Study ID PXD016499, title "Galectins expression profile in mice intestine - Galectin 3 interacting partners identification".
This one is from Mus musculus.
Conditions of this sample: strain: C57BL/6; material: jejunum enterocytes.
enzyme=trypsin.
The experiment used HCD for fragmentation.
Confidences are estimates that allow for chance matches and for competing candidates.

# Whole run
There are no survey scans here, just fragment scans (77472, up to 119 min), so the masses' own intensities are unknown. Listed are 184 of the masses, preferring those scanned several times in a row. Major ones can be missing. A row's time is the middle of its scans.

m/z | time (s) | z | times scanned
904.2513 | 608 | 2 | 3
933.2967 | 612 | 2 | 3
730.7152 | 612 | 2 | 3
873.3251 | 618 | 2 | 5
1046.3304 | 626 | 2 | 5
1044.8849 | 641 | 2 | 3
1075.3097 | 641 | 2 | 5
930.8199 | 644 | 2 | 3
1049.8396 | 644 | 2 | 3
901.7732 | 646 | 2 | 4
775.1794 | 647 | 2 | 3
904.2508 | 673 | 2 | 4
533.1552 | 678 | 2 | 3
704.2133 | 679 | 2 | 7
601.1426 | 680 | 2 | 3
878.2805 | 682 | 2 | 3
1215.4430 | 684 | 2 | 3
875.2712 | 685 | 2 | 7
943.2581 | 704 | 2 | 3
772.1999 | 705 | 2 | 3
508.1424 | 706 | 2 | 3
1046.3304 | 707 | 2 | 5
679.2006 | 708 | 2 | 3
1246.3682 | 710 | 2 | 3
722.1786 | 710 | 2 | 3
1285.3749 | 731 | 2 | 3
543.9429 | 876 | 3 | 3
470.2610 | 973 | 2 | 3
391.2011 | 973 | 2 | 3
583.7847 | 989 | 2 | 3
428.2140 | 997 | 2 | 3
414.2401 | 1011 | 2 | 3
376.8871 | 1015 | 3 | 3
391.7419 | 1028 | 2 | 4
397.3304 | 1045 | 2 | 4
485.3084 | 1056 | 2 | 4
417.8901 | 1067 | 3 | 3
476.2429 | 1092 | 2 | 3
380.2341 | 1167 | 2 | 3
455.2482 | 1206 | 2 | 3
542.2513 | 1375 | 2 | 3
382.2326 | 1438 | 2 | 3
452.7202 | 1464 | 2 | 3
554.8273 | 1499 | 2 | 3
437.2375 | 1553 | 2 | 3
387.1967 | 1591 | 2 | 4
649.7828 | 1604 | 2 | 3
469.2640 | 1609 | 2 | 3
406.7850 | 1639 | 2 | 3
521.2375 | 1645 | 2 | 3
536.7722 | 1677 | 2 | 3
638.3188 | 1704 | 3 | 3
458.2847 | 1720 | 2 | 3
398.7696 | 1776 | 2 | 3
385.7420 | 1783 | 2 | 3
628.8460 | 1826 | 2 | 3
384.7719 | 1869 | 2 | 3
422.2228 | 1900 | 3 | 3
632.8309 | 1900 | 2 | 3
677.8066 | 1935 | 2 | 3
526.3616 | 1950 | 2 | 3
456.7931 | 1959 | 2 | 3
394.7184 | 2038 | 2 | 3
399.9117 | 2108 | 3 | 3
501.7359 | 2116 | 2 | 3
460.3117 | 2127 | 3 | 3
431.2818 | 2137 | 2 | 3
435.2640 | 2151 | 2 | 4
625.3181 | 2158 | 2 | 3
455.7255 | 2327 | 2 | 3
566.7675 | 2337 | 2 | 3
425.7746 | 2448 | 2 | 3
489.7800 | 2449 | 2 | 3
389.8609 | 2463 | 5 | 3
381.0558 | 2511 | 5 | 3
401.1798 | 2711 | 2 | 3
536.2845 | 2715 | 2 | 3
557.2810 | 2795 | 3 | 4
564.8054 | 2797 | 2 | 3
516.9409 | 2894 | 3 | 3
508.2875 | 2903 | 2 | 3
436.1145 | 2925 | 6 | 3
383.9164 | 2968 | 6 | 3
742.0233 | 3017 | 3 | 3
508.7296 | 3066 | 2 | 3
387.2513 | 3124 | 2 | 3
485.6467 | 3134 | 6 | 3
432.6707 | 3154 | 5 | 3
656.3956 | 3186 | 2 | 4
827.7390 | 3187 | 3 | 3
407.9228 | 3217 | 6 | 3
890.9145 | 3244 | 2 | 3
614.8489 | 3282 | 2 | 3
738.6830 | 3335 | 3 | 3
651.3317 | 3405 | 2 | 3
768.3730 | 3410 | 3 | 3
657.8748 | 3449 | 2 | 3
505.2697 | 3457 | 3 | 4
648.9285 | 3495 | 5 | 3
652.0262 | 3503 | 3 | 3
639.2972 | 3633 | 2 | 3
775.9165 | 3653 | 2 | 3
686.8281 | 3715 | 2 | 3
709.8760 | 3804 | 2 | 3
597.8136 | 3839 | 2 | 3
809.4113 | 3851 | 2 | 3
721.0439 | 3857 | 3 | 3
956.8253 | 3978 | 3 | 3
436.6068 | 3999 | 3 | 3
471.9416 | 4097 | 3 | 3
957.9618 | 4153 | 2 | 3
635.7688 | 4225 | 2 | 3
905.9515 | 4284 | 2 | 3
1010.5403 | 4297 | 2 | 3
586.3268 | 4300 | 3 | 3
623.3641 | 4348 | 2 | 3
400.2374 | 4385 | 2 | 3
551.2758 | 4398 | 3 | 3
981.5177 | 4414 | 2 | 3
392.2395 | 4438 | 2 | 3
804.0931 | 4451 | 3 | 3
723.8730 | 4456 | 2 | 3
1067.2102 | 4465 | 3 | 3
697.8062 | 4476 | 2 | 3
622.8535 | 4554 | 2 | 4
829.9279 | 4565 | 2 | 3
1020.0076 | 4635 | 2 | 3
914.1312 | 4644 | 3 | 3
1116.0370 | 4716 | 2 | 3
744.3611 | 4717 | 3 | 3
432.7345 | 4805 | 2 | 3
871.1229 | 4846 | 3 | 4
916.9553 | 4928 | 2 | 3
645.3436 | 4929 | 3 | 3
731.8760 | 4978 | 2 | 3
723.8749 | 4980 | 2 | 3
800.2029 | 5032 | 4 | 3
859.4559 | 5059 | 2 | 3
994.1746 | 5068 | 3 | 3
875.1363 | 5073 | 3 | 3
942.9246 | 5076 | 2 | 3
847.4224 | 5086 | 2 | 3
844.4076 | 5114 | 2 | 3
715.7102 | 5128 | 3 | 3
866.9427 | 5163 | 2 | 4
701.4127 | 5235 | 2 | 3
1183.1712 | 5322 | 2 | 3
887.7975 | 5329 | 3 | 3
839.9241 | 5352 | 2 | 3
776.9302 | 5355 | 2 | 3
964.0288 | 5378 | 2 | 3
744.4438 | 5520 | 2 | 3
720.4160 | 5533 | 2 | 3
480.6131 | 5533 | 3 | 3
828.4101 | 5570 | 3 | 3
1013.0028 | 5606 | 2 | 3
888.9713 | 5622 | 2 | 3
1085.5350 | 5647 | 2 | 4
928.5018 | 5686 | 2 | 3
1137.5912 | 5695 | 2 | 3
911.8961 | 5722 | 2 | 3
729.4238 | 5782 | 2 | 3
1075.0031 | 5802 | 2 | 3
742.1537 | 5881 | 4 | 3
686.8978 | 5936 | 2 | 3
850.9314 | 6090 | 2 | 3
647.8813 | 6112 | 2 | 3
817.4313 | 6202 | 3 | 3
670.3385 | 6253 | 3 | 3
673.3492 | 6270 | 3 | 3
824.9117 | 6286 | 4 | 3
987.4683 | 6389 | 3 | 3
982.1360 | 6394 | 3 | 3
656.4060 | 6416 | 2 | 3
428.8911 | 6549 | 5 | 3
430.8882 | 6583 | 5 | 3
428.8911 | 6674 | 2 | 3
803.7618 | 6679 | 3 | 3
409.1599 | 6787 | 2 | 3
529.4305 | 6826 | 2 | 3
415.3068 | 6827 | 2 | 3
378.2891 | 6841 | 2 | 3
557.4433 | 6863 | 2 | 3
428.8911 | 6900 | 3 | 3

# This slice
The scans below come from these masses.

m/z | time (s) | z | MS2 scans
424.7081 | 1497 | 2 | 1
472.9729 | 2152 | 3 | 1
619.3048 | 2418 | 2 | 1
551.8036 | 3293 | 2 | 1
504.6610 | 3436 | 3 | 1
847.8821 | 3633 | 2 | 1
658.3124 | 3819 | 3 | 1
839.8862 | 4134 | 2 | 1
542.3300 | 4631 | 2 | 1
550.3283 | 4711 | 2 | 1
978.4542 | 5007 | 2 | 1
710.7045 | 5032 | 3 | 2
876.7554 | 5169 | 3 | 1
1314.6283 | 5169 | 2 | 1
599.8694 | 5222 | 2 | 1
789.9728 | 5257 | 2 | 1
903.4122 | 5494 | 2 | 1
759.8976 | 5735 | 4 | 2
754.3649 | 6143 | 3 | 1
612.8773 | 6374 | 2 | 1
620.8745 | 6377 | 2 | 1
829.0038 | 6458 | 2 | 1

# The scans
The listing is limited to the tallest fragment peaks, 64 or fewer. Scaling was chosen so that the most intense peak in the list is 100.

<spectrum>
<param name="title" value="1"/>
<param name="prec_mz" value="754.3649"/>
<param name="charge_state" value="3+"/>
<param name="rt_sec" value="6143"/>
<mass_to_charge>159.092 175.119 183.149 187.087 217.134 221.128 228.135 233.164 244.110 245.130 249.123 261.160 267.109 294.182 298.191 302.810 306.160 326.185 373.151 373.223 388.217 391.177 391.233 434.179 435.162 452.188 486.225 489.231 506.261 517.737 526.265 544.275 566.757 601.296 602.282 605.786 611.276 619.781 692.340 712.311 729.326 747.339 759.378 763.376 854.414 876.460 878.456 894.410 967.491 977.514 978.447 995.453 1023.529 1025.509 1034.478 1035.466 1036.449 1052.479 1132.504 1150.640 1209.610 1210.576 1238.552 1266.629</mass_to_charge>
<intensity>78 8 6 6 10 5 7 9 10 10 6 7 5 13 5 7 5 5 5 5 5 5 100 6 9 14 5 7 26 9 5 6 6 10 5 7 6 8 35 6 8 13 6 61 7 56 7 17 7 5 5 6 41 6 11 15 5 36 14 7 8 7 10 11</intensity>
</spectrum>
Peptide: QGHEPPTFTGWFLAWDPFK (very strong)
Assignments: 294.182 y2; 391.233 y3; 506.261 y4; 692.340 y5; 763.376 y6; 876.460 y7; 1023.529 y8; 1209.610 y9; 1266.629 y10; 452.188 b4; 747.339 b7; 894.410 b8; 995.453 b9; 1052.479 b10; 1238.552 b11; 619.781 b11^2+; 373.223 y3-H2O; 489.231 y4-NH3; 434.179 b4-H2O; 435.162 b4-NH3; 729.326 b7-H2O; 517.737 b10-H2O^2+; 217.134 int. PF-CO; 221.128 int. TF-CO; 233.164 int. FL-CO; 244.110 int. GW; 245.130 int. PF; 249.123 int. TF; 261.160 int. FL; 267.109 int. HE; 373.151 int. AWD; 391.177 int. GWF; 544.275 int. PPTFT; 601.296 int. PPTFTG; 159.092 Imm-W

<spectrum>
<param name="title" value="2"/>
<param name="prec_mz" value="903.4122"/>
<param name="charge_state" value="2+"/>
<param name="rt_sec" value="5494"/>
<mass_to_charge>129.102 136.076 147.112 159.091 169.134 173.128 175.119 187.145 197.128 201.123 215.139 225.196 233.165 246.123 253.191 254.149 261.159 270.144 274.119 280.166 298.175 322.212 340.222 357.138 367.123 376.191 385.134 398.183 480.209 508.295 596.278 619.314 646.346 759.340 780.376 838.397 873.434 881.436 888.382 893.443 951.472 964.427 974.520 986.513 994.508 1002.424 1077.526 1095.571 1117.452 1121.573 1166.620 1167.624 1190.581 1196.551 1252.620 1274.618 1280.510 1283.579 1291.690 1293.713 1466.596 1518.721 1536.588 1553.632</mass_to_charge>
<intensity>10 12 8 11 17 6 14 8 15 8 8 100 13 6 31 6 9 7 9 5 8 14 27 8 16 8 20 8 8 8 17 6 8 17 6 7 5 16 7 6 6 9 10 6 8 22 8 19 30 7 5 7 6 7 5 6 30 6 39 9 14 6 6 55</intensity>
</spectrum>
Peptide: [Delta:H(2)C(2)]-LISWYDNEYGYSNR (moderate)
Assignments: 175.119 y1; 376.191 y3; 596.278 y5; 759.340 y6; 888.382 y7; 1002.424 y8; 1117.452 y9; 1280.510 y10; 1466.596 y11; 1553.632 y12; 253.191 b2; 340.222 b3; 1536.588 y12-NH3; 322.212 b3-H2O; 508.295 b4-H2O; 225.196 a2; 173.128 int. IS-CO; 201.123 int. IS; 246.123 int. SW-CO; 274.119 int. SW; 136.076 Imm-Y; 159.091 Imm-W

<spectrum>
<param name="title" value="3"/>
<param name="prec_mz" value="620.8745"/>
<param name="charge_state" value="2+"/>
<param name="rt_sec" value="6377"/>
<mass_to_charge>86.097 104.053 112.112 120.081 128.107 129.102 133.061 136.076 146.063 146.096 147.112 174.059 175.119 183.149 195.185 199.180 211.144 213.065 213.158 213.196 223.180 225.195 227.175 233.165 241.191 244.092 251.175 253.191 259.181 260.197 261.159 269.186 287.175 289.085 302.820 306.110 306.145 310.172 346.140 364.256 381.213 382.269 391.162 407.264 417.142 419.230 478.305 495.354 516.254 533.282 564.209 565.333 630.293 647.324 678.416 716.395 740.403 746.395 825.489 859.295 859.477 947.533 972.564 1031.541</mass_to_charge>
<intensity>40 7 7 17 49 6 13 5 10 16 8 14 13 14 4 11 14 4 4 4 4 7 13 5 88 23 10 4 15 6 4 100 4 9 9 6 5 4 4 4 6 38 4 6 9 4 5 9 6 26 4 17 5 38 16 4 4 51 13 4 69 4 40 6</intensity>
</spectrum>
Peptide: [Acetyl]-LLILVNPFGGR (moderate)
Assignments: 175.119 y1; 533.282 y5; 647.324 y6; 746.395 y7; 859.477 y8; 972.564 y9; 269.186 b2; 382.269 b3; 495.354 b4; 516.254 y5-NH3; 630.293 y6-NH3; 251.175 b2-H2O; 364.256 b3-H2O; 128.107 a1; 241.191 a2; 199.180 int. LI-CO; 213.158 int. LV; 227.175 int. LI; 86.097 Imm-L/I; 120.081 Imm-F

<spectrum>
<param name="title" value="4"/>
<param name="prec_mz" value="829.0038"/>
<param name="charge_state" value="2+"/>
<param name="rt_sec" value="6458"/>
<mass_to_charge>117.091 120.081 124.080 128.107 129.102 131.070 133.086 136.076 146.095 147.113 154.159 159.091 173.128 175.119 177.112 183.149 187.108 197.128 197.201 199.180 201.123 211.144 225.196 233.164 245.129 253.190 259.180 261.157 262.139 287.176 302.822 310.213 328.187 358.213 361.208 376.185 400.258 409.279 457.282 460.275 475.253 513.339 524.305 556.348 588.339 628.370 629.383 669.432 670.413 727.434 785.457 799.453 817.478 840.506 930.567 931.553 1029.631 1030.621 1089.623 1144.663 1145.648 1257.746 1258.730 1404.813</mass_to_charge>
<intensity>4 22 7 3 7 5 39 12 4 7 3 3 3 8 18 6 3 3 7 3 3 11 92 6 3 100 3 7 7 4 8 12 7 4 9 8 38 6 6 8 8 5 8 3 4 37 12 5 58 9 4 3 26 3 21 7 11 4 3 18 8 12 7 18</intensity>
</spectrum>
Peptide: [Delta:H(2)C(2)]-ILFLDVLFPLVVDK (strong)
Assignments: 147.113 y1; 262.139 y2; 361.208 y3; 460.275 y4; 670.413 y6; 817.478 y7; 930.567 y8; 1029.631 y9; 1144.663 y10; 1257.746 y11; 629.383 y11^2+; 1404.813 y12; 253.190 b2; 400.258 b3; 513.339 b4; 628.370 b5; 727.434 b6; 129.102 y1-H2O; 225.196 a2; 183.149 int. PL-CO; 211.144 int. PL; 233.164 int. LF-CO; 245.129 int. FP; 261.157 int. LF; 310.213 int. PLV; 328.187 int. LDV; 358.213 int. LFP; 376.185 int. FLD; 409.279 int. PLVV; 457.282 int. VLFP; 475.253 int. FLDV; 524.305 int. PLVVD; 120.081 Imm-F

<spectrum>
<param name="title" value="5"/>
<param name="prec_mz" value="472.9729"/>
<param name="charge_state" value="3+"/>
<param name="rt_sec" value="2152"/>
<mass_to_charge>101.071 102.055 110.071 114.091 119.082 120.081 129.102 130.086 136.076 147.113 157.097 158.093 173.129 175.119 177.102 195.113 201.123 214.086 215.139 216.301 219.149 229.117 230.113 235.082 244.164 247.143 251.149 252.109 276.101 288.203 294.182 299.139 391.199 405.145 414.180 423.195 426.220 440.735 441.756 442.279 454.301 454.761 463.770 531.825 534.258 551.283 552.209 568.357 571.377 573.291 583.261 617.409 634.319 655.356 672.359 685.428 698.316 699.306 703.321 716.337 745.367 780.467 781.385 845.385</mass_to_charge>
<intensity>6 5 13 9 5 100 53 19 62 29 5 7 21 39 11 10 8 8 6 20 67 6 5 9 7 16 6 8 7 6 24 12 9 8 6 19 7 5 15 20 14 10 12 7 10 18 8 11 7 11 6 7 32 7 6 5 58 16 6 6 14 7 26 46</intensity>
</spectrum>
Peptide: KLIHLEIKPAVR (strong)
Assignments: 175.119 y1; 442.279 y4; 531.825 y9^2+; 158.093 y1-NH3; 102.055 Imm-E; 110.071 Imm-H

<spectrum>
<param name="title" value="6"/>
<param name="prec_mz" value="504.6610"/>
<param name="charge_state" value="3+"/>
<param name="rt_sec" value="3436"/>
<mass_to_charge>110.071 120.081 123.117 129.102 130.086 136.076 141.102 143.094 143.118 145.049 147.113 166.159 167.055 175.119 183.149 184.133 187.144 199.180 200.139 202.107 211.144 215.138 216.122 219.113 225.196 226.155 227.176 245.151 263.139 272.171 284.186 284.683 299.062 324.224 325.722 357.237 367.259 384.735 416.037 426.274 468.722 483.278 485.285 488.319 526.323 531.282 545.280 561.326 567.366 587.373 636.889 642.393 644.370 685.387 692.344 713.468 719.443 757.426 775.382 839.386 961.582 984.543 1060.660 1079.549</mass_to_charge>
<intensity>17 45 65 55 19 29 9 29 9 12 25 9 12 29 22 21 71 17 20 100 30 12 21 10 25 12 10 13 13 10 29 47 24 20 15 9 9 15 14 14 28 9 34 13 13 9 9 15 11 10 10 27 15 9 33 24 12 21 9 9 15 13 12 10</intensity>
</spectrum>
Peptide: KPLIVFTPKSLLR (strong)
Assignments: 175.119 y1; 488.319 y4; 713.468 y6; 357.237 y6^2+; 961.582 y8; 1060.660 y9; 587.373 y10^2+; 226.155 b2; 120.081 Imm-F

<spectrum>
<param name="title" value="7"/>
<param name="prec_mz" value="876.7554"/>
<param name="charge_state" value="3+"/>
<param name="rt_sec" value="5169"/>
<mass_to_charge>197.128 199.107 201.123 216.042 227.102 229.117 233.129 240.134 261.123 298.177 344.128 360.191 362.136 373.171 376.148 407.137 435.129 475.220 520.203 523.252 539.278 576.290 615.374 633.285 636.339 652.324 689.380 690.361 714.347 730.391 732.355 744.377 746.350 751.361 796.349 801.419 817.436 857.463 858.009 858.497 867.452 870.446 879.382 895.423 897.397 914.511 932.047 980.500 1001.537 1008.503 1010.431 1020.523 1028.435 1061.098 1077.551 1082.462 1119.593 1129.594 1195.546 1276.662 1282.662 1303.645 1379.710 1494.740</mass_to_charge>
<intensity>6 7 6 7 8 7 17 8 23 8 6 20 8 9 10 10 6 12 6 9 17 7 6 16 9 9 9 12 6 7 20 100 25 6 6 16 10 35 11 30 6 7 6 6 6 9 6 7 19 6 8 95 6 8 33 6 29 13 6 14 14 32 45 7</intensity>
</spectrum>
Peptide: PSDYGIYTMPVTPEPYQLC[Carbamidomethyl]AVAR (very strong)
Assignments: 576.290 y5; 689.380 y6; 817.436 y7; 980.500 y8; 1077.551 y9; 539.278 y9^2+; 1303.645 y11; 652.324 y11^2+; 520.203 b5; 633.285 b6; 796.349 b7; 897.397 b8; 1028.435 b9; 879.382 b8-H2O; 1010.431 b9-H2O

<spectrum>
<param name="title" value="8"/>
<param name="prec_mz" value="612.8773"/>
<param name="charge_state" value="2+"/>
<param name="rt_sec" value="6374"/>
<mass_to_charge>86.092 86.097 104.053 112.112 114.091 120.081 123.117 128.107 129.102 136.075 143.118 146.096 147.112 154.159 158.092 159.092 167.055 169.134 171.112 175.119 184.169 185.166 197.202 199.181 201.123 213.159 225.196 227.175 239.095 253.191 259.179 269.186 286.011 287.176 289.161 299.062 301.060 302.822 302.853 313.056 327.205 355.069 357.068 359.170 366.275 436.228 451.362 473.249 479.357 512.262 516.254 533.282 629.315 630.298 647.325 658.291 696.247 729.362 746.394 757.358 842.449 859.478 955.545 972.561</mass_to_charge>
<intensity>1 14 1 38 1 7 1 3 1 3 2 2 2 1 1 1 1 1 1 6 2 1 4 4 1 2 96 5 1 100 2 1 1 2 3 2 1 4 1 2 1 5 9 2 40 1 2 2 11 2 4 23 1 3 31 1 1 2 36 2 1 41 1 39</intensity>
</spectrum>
Peptide: [Delta:H(2)C(2)]-LLILVNPFGGR (strong)
Assignments: 175.119 y1; 289.161 y3; 436.228 y4; 533.282 y5; 647.325 y6; 746.394 y7; 859.478 y8; 972.561 y9; 253.191 b2; 366.275 b3; 479.357 b4; 158.092 y1-NH3; 516.254 y5-NH3; 630.298 y6-NH3; 729.362 y7-NH3; 842.449 y8-NH3; 112.112 a1; 225.196 a2; 451.362 a4; 185.166 int. LV-CO; 199.181 int. LI-CO; 213.159 int. LV; 227.175 int. LI; 359.170 int. NPF; 86.097 Imm-L/I; 120.081 Imm-F

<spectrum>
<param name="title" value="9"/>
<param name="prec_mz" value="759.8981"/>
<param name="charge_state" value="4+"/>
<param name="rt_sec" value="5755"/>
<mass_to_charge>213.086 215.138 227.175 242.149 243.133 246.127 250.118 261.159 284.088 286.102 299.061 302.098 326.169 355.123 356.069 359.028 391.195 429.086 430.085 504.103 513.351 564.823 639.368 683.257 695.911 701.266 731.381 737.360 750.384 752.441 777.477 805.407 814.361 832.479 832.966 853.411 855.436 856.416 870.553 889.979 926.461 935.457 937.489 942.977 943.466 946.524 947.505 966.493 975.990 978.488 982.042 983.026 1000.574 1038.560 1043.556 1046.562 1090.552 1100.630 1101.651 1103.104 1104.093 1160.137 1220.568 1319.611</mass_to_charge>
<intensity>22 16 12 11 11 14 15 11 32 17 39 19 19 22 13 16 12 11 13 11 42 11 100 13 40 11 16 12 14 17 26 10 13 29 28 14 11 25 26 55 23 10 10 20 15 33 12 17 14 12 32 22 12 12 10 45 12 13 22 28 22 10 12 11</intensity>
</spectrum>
Peptide: [Acetyl]-DGSASGTTLLEALDC[Carbamidomethyl]ILPPTRPTDKPLR (very weak)
Assignments: 513.351 y4; 639.368 y11^2+; 695.911 y12^2+; 889.979 y15^2+; 946.524 y16^2+; 982.042 y17^2+; 1046.562 y18^2+; 1103.104 y19^2+; 302.098 b3; 284.088 b3-H2O; 355.123 b4-H2O; 701.266 b8-H2O; 814.361 b9-H2O; 215.138 int. TL; 227.175 int. LL; 243.133 int. LE

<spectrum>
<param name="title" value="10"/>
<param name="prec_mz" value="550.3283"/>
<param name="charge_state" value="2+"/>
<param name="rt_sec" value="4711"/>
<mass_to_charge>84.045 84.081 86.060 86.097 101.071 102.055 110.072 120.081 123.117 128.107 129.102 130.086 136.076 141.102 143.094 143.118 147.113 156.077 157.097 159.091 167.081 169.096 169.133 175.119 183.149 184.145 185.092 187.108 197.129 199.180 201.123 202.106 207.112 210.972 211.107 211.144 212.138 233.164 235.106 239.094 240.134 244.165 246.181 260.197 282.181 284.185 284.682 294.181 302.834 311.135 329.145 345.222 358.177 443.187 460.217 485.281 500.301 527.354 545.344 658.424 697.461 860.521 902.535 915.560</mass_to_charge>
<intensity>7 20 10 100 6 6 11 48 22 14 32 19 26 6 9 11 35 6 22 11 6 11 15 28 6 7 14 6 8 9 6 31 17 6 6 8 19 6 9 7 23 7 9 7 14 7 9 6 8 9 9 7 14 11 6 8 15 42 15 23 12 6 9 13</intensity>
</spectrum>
Peptide: [Acetyl]-AASGLLSIGLR (strong)
Assignments: 175.119 y1; 345.222 y3; 545.344 y5; 658.424 y6; 915.560 y9; 185.092 b2; 329.145 b4; 167.081 b2-H2O; 311.135 b4-H2O; 86.060 a1; 157.097 a2; 86.097 Imm-L/I

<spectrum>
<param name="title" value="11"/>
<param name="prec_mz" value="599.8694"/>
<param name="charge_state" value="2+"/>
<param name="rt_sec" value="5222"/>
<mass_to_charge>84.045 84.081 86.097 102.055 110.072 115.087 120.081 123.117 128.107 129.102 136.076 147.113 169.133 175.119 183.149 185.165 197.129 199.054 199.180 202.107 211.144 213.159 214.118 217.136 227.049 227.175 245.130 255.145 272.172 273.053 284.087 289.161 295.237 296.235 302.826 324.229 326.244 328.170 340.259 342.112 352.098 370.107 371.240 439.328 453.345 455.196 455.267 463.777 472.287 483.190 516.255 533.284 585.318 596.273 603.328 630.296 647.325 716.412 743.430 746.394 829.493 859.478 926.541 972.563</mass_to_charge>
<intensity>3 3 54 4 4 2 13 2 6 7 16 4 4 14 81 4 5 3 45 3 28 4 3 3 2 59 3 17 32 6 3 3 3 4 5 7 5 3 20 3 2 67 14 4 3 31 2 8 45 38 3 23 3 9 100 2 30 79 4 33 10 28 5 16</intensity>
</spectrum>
Compared with scan 8, this peptide measures about 26.02 Da lighter. Shared peaks include scan 8's y1, y3, y5, y6, y7, y8 and y9. Moved by the same mass: scan 8's b2 to 227.175, b3 to 340.259, b4 to 453.345.
Peptide: LLILVNPFGGR (very strong)
Assignments: 175.119 y1; 289.161 y3; 533.284 y5; 647.325 y6; 746.394 y7; 859.478 y8; 972.563 y9; 227.175 b2; 340.259 b3; 453.345 b4; 516.255 y5-NH3; 630.296 y6-NH3; 199.180 a2; 326.244 int. ILV; 439.328 int. LILV; 86.097 Imm-L/I; 120.081 Imm-F

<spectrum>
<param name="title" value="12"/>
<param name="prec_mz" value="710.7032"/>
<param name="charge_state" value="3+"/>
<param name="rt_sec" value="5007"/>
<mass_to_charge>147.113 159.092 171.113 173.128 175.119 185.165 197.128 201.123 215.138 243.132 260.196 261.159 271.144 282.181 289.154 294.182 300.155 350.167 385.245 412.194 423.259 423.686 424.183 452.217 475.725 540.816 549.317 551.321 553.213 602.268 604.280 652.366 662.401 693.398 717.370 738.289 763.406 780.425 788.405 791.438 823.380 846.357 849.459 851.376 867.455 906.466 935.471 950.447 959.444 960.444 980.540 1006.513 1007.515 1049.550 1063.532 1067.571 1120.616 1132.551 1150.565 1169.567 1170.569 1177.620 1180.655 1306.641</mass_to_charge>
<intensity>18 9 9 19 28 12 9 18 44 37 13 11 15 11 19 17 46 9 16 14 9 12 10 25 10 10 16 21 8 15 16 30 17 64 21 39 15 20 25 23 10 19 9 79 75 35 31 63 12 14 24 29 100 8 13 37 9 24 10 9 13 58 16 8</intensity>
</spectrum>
Peptide: NDWHGGAIVLSLSQTGSLFK (very strong)
Assignments: 147.113 y1; 294.182 y2; 551.321 y5; 652.366 y6; 780.425 y7; 867.455 y8; 980.540 y9; 1067.571 y10; 1180.655 y11; 553.213 b4; 738.289 b7; 851.376 b8; 950.447 b9; 475.725 b9^2+; 1063.532 b10; 1150.565 b11; 1132.551 b11-H2O; 823.380 a8; 159.092 Imm-W
Looks chimeric with: MIHGYPM[Oxidation]IYAFALNWER, charge 3, m/z 710.01; its peaks: 175.119 y1; 604.280 y4; 717.370 y5; 788.405 y6; 846.357 b7; 935.471 y7; 959.444 b8; 1006.513 y8; 1169.567 y9

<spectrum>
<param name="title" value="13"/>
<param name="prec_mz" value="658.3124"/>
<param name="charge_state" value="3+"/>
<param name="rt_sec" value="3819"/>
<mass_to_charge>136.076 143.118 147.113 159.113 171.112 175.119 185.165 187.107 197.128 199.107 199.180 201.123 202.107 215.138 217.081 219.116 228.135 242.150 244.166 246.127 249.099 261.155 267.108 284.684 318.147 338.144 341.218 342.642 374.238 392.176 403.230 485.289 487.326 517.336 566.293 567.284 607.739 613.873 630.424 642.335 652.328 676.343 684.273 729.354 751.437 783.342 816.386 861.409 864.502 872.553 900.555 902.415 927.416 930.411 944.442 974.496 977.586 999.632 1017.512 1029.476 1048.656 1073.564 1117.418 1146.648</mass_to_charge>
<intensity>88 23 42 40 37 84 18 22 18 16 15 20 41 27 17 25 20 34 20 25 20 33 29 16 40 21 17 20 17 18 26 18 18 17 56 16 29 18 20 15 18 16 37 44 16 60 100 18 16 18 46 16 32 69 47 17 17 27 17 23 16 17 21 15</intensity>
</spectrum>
Peptide: C[Carbamidomethyl]LSDHAVFVQSYYLDR (very strong)
Assignments: 175.119 y1; 403.230 y3; 566.293 y4; 729.354 y5; 816.386 y6; 944.442 y7; 684.273 b6; 342.642 b6^2+; 783.342 b7; 392.176 b7^2+; 930.411 b8; 1029.476 b9; 927.416 y7-NH3; 246.127 a2; 902.415 a8; 143.118 int. AV-CO; 171.112 int. AV; 201.123 int. LS; 228.135 int. VQ; 136.076 Imm-Y

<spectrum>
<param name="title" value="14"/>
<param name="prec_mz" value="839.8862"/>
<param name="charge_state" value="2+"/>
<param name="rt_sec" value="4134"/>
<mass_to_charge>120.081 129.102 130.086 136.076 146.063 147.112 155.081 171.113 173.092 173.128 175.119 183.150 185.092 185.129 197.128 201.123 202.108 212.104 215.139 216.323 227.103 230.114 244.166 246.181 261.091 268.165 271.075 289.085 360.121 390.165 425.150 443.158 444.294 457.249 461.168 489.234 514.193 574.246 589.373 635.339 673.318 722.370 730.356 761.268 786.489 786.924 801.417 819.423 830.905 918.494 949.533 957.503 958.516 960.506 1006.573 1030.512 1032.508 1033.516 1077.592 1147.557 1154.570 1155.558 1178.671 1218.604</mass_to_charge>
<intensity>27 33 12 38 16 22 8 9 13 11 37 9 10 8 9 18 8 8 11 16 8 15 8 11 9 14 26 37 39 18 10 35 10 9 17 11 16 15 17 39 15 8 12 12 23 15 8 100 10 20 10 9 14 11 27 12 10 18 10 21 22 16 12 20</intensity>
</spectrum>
Peptide: [Delta:H(2)C(2)]-M[Oxidation]DATANDVPSPYEVK (strong)
Assignments: 147.112 y1; 246.181 y2; 635.339 y5; 722.370 y6; 819.423 y7; 918.494 y8; 1033.516 y9; 1147.557 y10; 1218.604 y11; 289.085 b2; 360.121 b3; 461.168 b4; 761.268 b7; 129.102 y1-H2O; 130.086 y1-NH3; 801.417 y7-H2O; 271.075 b2-H2O; 443.158 b4-H2O; 514.193 b5-H2O; 146.063 a1; 261.091 a2; 155.081 int. AT-H2O; 173.092 int. AT; 185.092 int. PS; 197.128 int. VP; 390.165 int. PYE; 489.234 int. PYEV; 574.246 int. PSPYE; 673.318 int. PSPYEV; 136.076 Imm-Y

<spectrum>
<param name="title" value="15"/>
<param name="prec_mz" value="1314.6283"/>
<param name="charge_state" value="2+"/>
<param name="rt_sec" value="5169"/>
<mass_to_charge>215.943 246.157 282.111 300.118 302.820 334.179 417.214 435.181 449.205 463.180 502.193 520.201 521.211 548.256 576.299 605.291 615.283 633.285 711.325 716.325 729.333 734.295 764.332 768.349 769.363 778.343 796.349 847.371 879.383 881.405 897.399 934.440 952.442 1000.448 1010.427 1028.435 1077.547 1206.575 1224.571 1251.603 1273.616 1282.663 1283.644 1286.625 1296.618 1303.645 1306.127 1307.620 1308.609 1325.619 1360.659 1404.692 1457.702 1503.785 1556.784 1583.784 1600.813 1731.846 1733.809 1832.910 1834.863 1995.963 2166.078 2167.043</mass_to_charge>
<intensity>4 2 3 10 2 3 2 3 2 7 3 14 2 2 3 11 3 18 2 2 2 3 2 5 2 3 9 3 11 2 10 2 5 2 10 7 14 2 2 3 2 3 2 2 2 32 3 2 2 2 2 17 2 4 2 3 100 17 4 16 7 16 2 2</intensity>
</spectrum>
The same neutral mass as scan 7, at another charge and at about the same time. The peaks in common include scan 7's b5, b6, b7, b8, b9, y5, y9 and y11.
Peptide: PSDYGIYTMPVTPEPYQLC[Carbamidomethyl]AVAR (very strong)
Assignments: 246.157 y2; 576.299 y5; 1077.547 y9; 1206.575 y10; 1303.645 y11; 1404.692 y12; 1503.785 y13; 1600.813 y14; 1731.846 y15; 1832.910 y16; 1995.963 y17; 2166.078 y19; 300.118 b3; 463.180 b4; 520.201 b5; 633.285 b6; 796.349 b7; 897.399 b8; 1028.435 b9; 1224.571 b11; 1325.619 b12; 1286.625 y11-NH3; 1583.784 y14-NH3; 282.111 b3-H2O; 502.193 b5-H2O; 615.283 b6-H2O; 778.343 b7-H2O; 879.383 b8-H2O; 1010.427 b9-H2O; 1307.620 b12-H2O; 605.291 a6; 1000.448 a9; 1306.127 parent-NH3^2+; 449.205 int. DYGI

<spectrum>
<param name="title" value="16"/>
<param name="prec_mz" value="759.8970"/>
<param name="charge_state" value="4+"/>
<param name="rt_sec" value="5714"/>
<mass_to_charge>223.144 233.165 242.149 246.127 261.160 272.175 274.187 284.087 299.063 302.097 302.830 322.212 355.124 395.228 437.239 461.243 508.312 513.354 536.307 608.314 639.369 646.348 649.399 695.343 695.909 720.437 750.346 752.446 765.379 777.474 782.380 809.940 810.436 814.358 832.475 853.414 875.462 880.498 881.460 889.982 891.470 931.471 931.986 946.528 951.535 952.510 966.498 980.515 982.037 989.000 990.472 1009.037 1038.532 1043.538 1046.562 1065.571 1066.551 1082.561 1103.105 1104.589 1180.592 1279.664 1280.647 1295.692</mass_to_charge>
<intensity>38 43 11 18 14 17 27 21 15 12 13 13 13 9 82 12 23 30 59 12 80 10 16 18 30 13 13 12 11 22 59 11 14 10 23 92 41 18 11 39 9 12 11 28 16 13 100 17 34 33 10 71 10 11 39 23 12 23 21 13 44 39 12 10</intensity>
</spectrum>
Peptide: [Acetyl]-DGSASGTTLLEALDC[Carbamidomethyl]ILPPTRPTDKPLR (very weak)
Assignments: 513.354 y4; 639.369 y11^2+; 695.909 y12^2+; 752.446 y13^2+; 832.475 y14^2+; 889.982 y15^2+; 946.528 y16^2+; 982.037 y17^2+; 1046.562 y18^2+; 1103.105 y19^2+; 302.097 b3; 881.460 y15-NH3^2+; 284.087 b3-H2O; 355.124 b4-H2O; 814.358 b9-H2O

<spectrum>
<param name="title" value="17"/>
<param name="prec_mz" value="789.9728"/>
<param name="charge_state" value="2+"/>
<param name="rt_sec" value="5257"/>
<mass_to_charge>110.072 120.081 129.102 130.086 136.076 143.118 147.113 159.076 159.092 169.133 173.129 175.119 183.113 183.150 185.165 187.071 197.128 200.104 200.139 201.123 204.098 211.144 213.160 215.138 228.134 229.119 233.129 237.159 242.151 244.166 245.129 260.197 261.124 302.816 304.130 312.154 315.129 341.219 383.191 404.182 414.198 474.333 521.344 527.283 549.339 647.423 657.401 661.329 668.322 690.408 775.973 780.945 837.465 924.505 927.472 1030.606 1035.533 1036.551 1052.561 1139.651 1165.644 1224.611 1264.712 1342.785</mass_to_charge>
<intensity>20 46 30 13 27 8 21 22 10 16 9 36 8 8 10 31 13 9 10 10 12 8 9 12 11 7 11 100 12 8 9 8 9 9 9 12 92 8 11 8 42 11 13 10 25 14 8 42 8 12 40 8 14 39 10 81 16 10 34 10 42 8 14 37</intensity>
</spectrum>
Peptide: unidentified

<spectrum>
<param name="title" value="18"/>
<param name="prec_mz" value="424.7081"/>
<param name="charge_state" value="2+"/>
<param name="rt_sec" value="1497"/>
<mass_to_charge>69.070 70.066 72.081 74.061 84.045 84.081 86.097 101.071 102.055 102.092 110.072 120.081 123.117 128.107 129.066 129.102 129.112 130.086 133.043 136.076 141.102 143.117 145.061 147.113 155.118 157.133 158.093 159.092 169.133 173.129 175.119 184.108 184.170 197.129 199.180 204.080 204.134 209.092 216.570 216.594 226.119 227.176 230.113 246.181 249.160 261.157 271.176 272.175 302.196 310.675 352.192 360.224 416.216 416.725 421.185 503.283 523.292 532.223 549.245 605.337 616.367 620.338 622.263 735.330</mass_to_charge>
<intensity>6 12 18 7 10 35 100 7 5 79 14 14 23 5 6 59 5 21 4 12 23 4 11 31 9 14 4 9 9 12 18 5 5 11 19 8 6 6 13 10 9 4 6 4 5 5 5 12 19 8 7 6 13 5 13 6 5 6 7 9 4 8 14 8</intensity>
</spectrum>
Peptide: IWQC[Carbamidomethyl]GGK (very strong)
Assignments: 147.113 y1; 204.134 y2; 261.157 y3; 421.185 y4; 549.245 y5; 735.330 y6; 129.102 y1-H2O; 130.086 y1-NH3; 532.223 y5-NH3; 272.175 a2; 84.045 Imm-Q-NH3; 84.081 Imm-K-NH3; 86.097 Imm-L/I; 101.071 Imm-Q; 133.043 Imm-C(cam); 159.092 Imm-W

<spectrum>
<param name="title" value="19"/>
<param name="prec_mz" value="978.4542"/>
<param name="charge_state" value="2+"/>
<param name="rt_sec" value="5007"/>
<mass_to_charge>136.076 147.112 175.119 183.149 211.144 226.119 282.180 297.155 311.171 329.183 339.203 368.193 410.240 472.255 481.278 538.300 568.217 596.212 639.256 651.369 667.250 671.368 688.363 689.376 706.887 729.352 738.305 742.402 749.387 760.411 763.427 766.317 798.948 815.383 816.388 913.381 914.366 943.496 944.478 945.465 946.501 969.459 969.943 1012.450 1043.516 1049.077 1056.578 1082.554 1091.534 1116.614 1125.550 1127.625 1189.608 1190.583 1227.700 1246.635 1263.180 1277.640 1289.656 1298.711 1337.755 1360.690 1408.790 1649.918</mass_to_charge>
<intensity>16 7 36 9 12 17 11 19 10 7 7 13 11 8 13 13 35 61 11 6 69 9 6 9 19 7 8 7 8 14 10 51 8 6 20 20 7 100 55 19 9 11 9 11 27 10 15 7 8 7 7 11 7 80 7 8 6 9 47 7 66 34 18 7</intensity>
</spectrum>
Relative to scan 13, the neutral mass is about 17.02 Da lighter. Recurring here: that scan's y1, y5 and y6. Shifted by that mass: scan 13's b6 to 667.250, b7 to 766.317, b8 to 913.381, b9 to 1012.450.
Peptide: C[Pyro-carbamidomethyl]LSDHAVFVQSYYLDR (moderate)
Assignments: 175.119 y1; 729.352 y5; 816.388 y6; 1043.516 y8; 1190.583 y9; 1289.656 y10; 1360.690 y11; 596.212 b5; 667.250 b6; 766.317 b7; 913.381 b8; 1012.450 b9; 568.217 a5; 639.256 a6; 969.943 parent-NH3^2+; 136.076 Imm-Y

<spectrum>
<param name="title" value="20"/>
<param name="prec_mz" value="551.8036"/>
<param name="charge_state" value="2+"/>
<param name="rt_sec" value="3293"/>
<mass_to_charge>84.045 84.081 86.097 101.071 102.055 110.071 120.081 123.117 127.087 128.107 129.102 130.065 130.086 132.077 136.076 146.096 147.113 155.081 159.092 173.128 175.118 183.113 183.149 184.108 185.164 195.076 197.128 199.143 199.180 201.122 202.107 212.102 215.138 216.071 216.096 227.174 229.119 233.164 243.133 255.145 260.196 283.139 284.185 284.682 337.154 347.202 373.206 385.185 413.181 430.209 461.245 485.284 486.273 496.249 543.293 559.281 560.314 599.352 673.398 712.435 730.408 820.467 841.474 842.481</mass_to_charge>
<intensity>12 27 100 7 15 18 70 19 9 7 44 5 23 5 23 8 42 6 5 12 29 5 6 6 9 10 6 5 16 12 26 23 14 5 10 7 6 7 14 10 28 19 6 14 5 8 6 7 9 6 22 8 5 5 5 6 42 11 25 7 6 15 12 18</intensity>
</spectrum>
Peptide: [Delta:H(2)C(2)]-QGAFLVNTAR (strong)
Assignments: 175.118 y1; 347.202 y3; 461.245 y4; 560.314 y5; 673.398 y6; 820.467 y7; 155.081 b1; 212.102 b2; 283.139 b3; 430.209 b4; 543.293 b5; 195.076 b2-NH3; 413.181 b4-NH3; 127.087 a1; 184.108 a2; 255.145 a3; 216.096 int. NT; 84.045 Imm-Q-NH3; 86.097 Imm-L/I; 101.071 Imm-Q; 120.081 Imm-F

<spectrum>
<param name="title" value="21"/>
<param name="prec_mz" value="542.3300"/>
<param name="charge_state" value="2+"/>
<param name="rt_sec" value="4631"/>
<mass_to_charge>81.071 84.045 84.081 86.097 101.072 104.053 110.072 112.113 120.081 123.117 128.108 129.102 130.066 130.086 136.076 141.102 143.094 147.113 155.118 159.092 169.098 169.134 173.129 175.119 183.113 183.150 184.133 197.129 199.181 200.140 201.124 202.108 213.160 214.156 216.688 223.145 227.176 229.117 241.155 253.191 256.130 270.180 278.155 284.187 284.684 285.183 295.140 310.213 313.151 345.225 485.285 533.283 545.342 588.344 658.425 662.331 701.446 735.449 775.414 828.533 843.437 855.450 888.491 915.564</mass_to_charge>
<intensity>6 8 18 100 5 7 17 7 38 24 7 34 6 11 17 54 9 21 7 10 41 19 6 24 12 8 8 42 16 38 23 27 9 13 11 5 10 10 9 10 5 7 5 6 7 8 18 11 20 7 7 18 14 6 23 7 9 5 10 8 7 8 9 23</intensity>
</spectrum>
Against scan 10, the neutral mass is about 16.00 Da lighter. Shared peaks include that scan's y1, y3, y5, y6 and y9. Moved by the same mass: scan 10's b2 to 169.098, b4 to 313.151.
Peptide: [Delta:H(2)C(2)]-AASGLLSIGLR (strong)
Assignments: 175.119 y1; 345.225 y3; 545.342 y5; 658.425 y6; 828.533 y8; 915.564 y9; 169.098 b2; 256.130 b3; 313.151 b4; 295.140 b4-H2O; 141.102 a2; 86.097 Imm-L/I

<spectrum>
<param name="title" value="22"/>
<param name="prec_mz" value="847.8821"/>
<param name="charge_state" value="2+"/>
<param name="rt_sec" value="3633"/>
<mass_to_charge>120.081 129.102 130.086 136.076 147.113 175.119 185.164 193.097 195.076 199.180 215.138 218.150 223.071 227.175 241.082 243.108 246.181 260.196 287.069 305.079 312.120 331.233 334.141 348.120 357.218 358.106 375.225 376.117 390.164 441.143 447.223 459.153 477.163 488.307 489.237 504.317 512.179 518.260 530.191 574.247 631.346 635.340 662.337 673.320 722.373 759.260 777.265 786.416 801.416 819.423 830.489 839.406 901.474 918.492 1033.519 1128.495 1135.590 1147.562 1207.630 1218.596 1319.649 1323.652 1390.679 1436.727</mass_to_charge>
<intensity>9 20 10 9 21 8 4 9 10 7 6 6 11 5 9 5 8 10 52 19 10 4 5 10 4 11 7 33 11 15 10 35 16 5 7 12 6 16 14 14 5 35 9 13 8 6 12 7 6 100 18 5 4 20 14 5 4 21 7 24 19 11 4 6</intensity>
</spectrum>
Against scan 14, this peptide measures about 15.99 Da heavier. Shared peaks include scan 14's y2, y5, y6, y7, y8, y9, y10 and y11. Shifted by that mass: that scan's b2 to 305.079, b3 to 376.117, b4 to 477.163, b7 to 777.265.
Peptide: [Acetyl]-M[Oxidation]DATANDVPSPYEVK (moderate)
Assignments: 147.113 y1; 246.181 y2; 375.225 y3; 635.340 y5; 722.373 y6; 819.423 y7; 918.492 y8; 1033.519 y9; 1147.562 y10; 1218.596 y11; 1319.649 y12; 1390.679 y13; 305.079 b2; 376.117 b3; 477.163 b4; 777.265 b7; 129.102 y1-H2O; 130.086 y1-NH3; 801.416 y7-H2O; 241.082 b2-CH4SO; 287.069 b2-H2O; 312.120 b3-CH4SO; 358.106 b3-H2O; 459.153 b4-H2O; 530.191 b5-H2O; 759.260 b7-H2O; 348.120 a3; 390.164 int. PYE; 489.237 int. PYEV; 574.247 int. PSPYE; 673.320 int. PSPYEV; 136.076 Imm-Y

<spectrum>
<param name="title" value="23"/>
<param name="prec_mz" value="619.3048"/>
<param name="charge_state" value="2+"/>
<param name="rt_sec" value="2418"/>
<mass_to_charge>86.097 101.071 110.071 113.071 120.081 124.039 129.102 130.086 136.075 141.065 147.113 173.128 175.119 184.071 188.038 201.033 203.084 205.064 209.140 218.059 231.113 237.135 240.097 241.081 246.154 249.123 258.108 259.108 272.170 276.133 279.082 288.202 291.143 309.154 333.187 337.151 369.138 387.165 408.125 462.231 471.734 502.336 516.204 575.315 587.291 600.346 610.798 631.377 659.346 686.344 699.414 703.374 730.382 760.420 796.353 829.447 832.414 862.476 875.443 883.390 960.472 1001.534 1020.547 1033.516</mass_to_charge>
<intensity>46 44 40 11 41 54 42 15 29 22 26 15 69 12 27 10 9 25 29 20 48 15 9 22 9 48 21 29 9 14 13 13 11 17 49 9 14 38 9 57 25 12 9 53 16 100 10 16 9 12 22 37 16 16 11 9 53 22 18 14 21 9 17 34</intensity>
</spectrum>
Peptide: GC[Carbamidomethyl]GTYVPLSQR (very strong)
Assignments: 175.119 y1; 600.346 y5; 699.414 y6; 862.476 y7; 1020.547 y9; 218.059 b2; 86.097 Imm-L/I; 101.071 Imm-Q; 136.075 Imm-Y
Looks chimeric with: GM[Oxidation]GTDEETLIR, charge 2, m/z 619.29; its peaks: 205.064 b2; 288.202 y2; 502.336 y4; 631.377 y5; 760.420 y6; 875.443 y7; 1033.516 y9

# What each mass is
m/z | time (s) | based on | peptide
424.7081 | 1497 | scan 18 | IWQC[Carbamidomethyl]GGK
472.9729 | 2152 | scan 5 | KLIHLEIKPAVR
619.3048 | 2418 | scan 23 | GC[Carbamidomethyl]GTYVPLSQR
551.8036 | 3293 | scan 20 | [Delta:H(2)C(2)]-QGAFLVNTAR
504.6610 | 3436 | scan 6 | KPLIVFTPKSLLR
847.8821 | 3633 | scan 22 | [Acetyl]-M[Oxidation]DATANDVPSPYEVK (uncertain)
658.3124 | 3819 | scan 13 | C[Carbamidomethyl]LSDHAVFVQSYYLDR
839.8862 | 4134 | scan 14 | [Delta:H(2)C(2)]-M[Oxidation]DATANDVPSPYEVK
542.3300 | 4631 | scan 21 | [Delta:H(2)C(2)]-AASGLLSIGLR
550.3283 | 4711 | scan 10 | [Acetyl]-AASGLLSIGLR
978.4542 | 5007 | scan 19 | C[Pyro-carbamidomethyl]LSDHAVFVQSYYLDR (uncertain)
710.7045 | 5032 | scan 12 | NDWHGGAIVLSLSQTGSLFK
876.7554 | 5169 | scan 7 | PSDYGIYTMPVTPEPYQLC[Carbamidomethyl]AVAR
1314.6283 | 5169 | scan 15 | PSDYGIYTMPVTPEPYQLC[Carbamidomethyl]AVAR
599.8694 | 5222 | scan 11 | LLILVNPFGGR
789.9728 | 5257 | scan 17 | unknown
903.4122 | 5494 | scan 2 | [Delta:H(2)C(2)]-LISWYDNEYGYSNR (uncertain)
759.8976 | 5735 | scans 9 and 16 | [Acetyl]-DGSASGTTLLEALDC[Carbamidomethyl]ILPPTRPTDKPLR (only a guess)
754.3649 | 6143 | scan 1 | QGHEPPTFTGWFLAWDPFK
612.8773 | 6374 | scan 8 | [Delta:H(2)C(2)]-LLILVNPFGGR
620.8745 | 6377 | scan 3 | [Acetyl]-LLILVNPFGGR (uncertain)
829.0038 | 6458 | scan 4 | [Delta:H(2)C(2)]-ILFLDVLFPLVVDK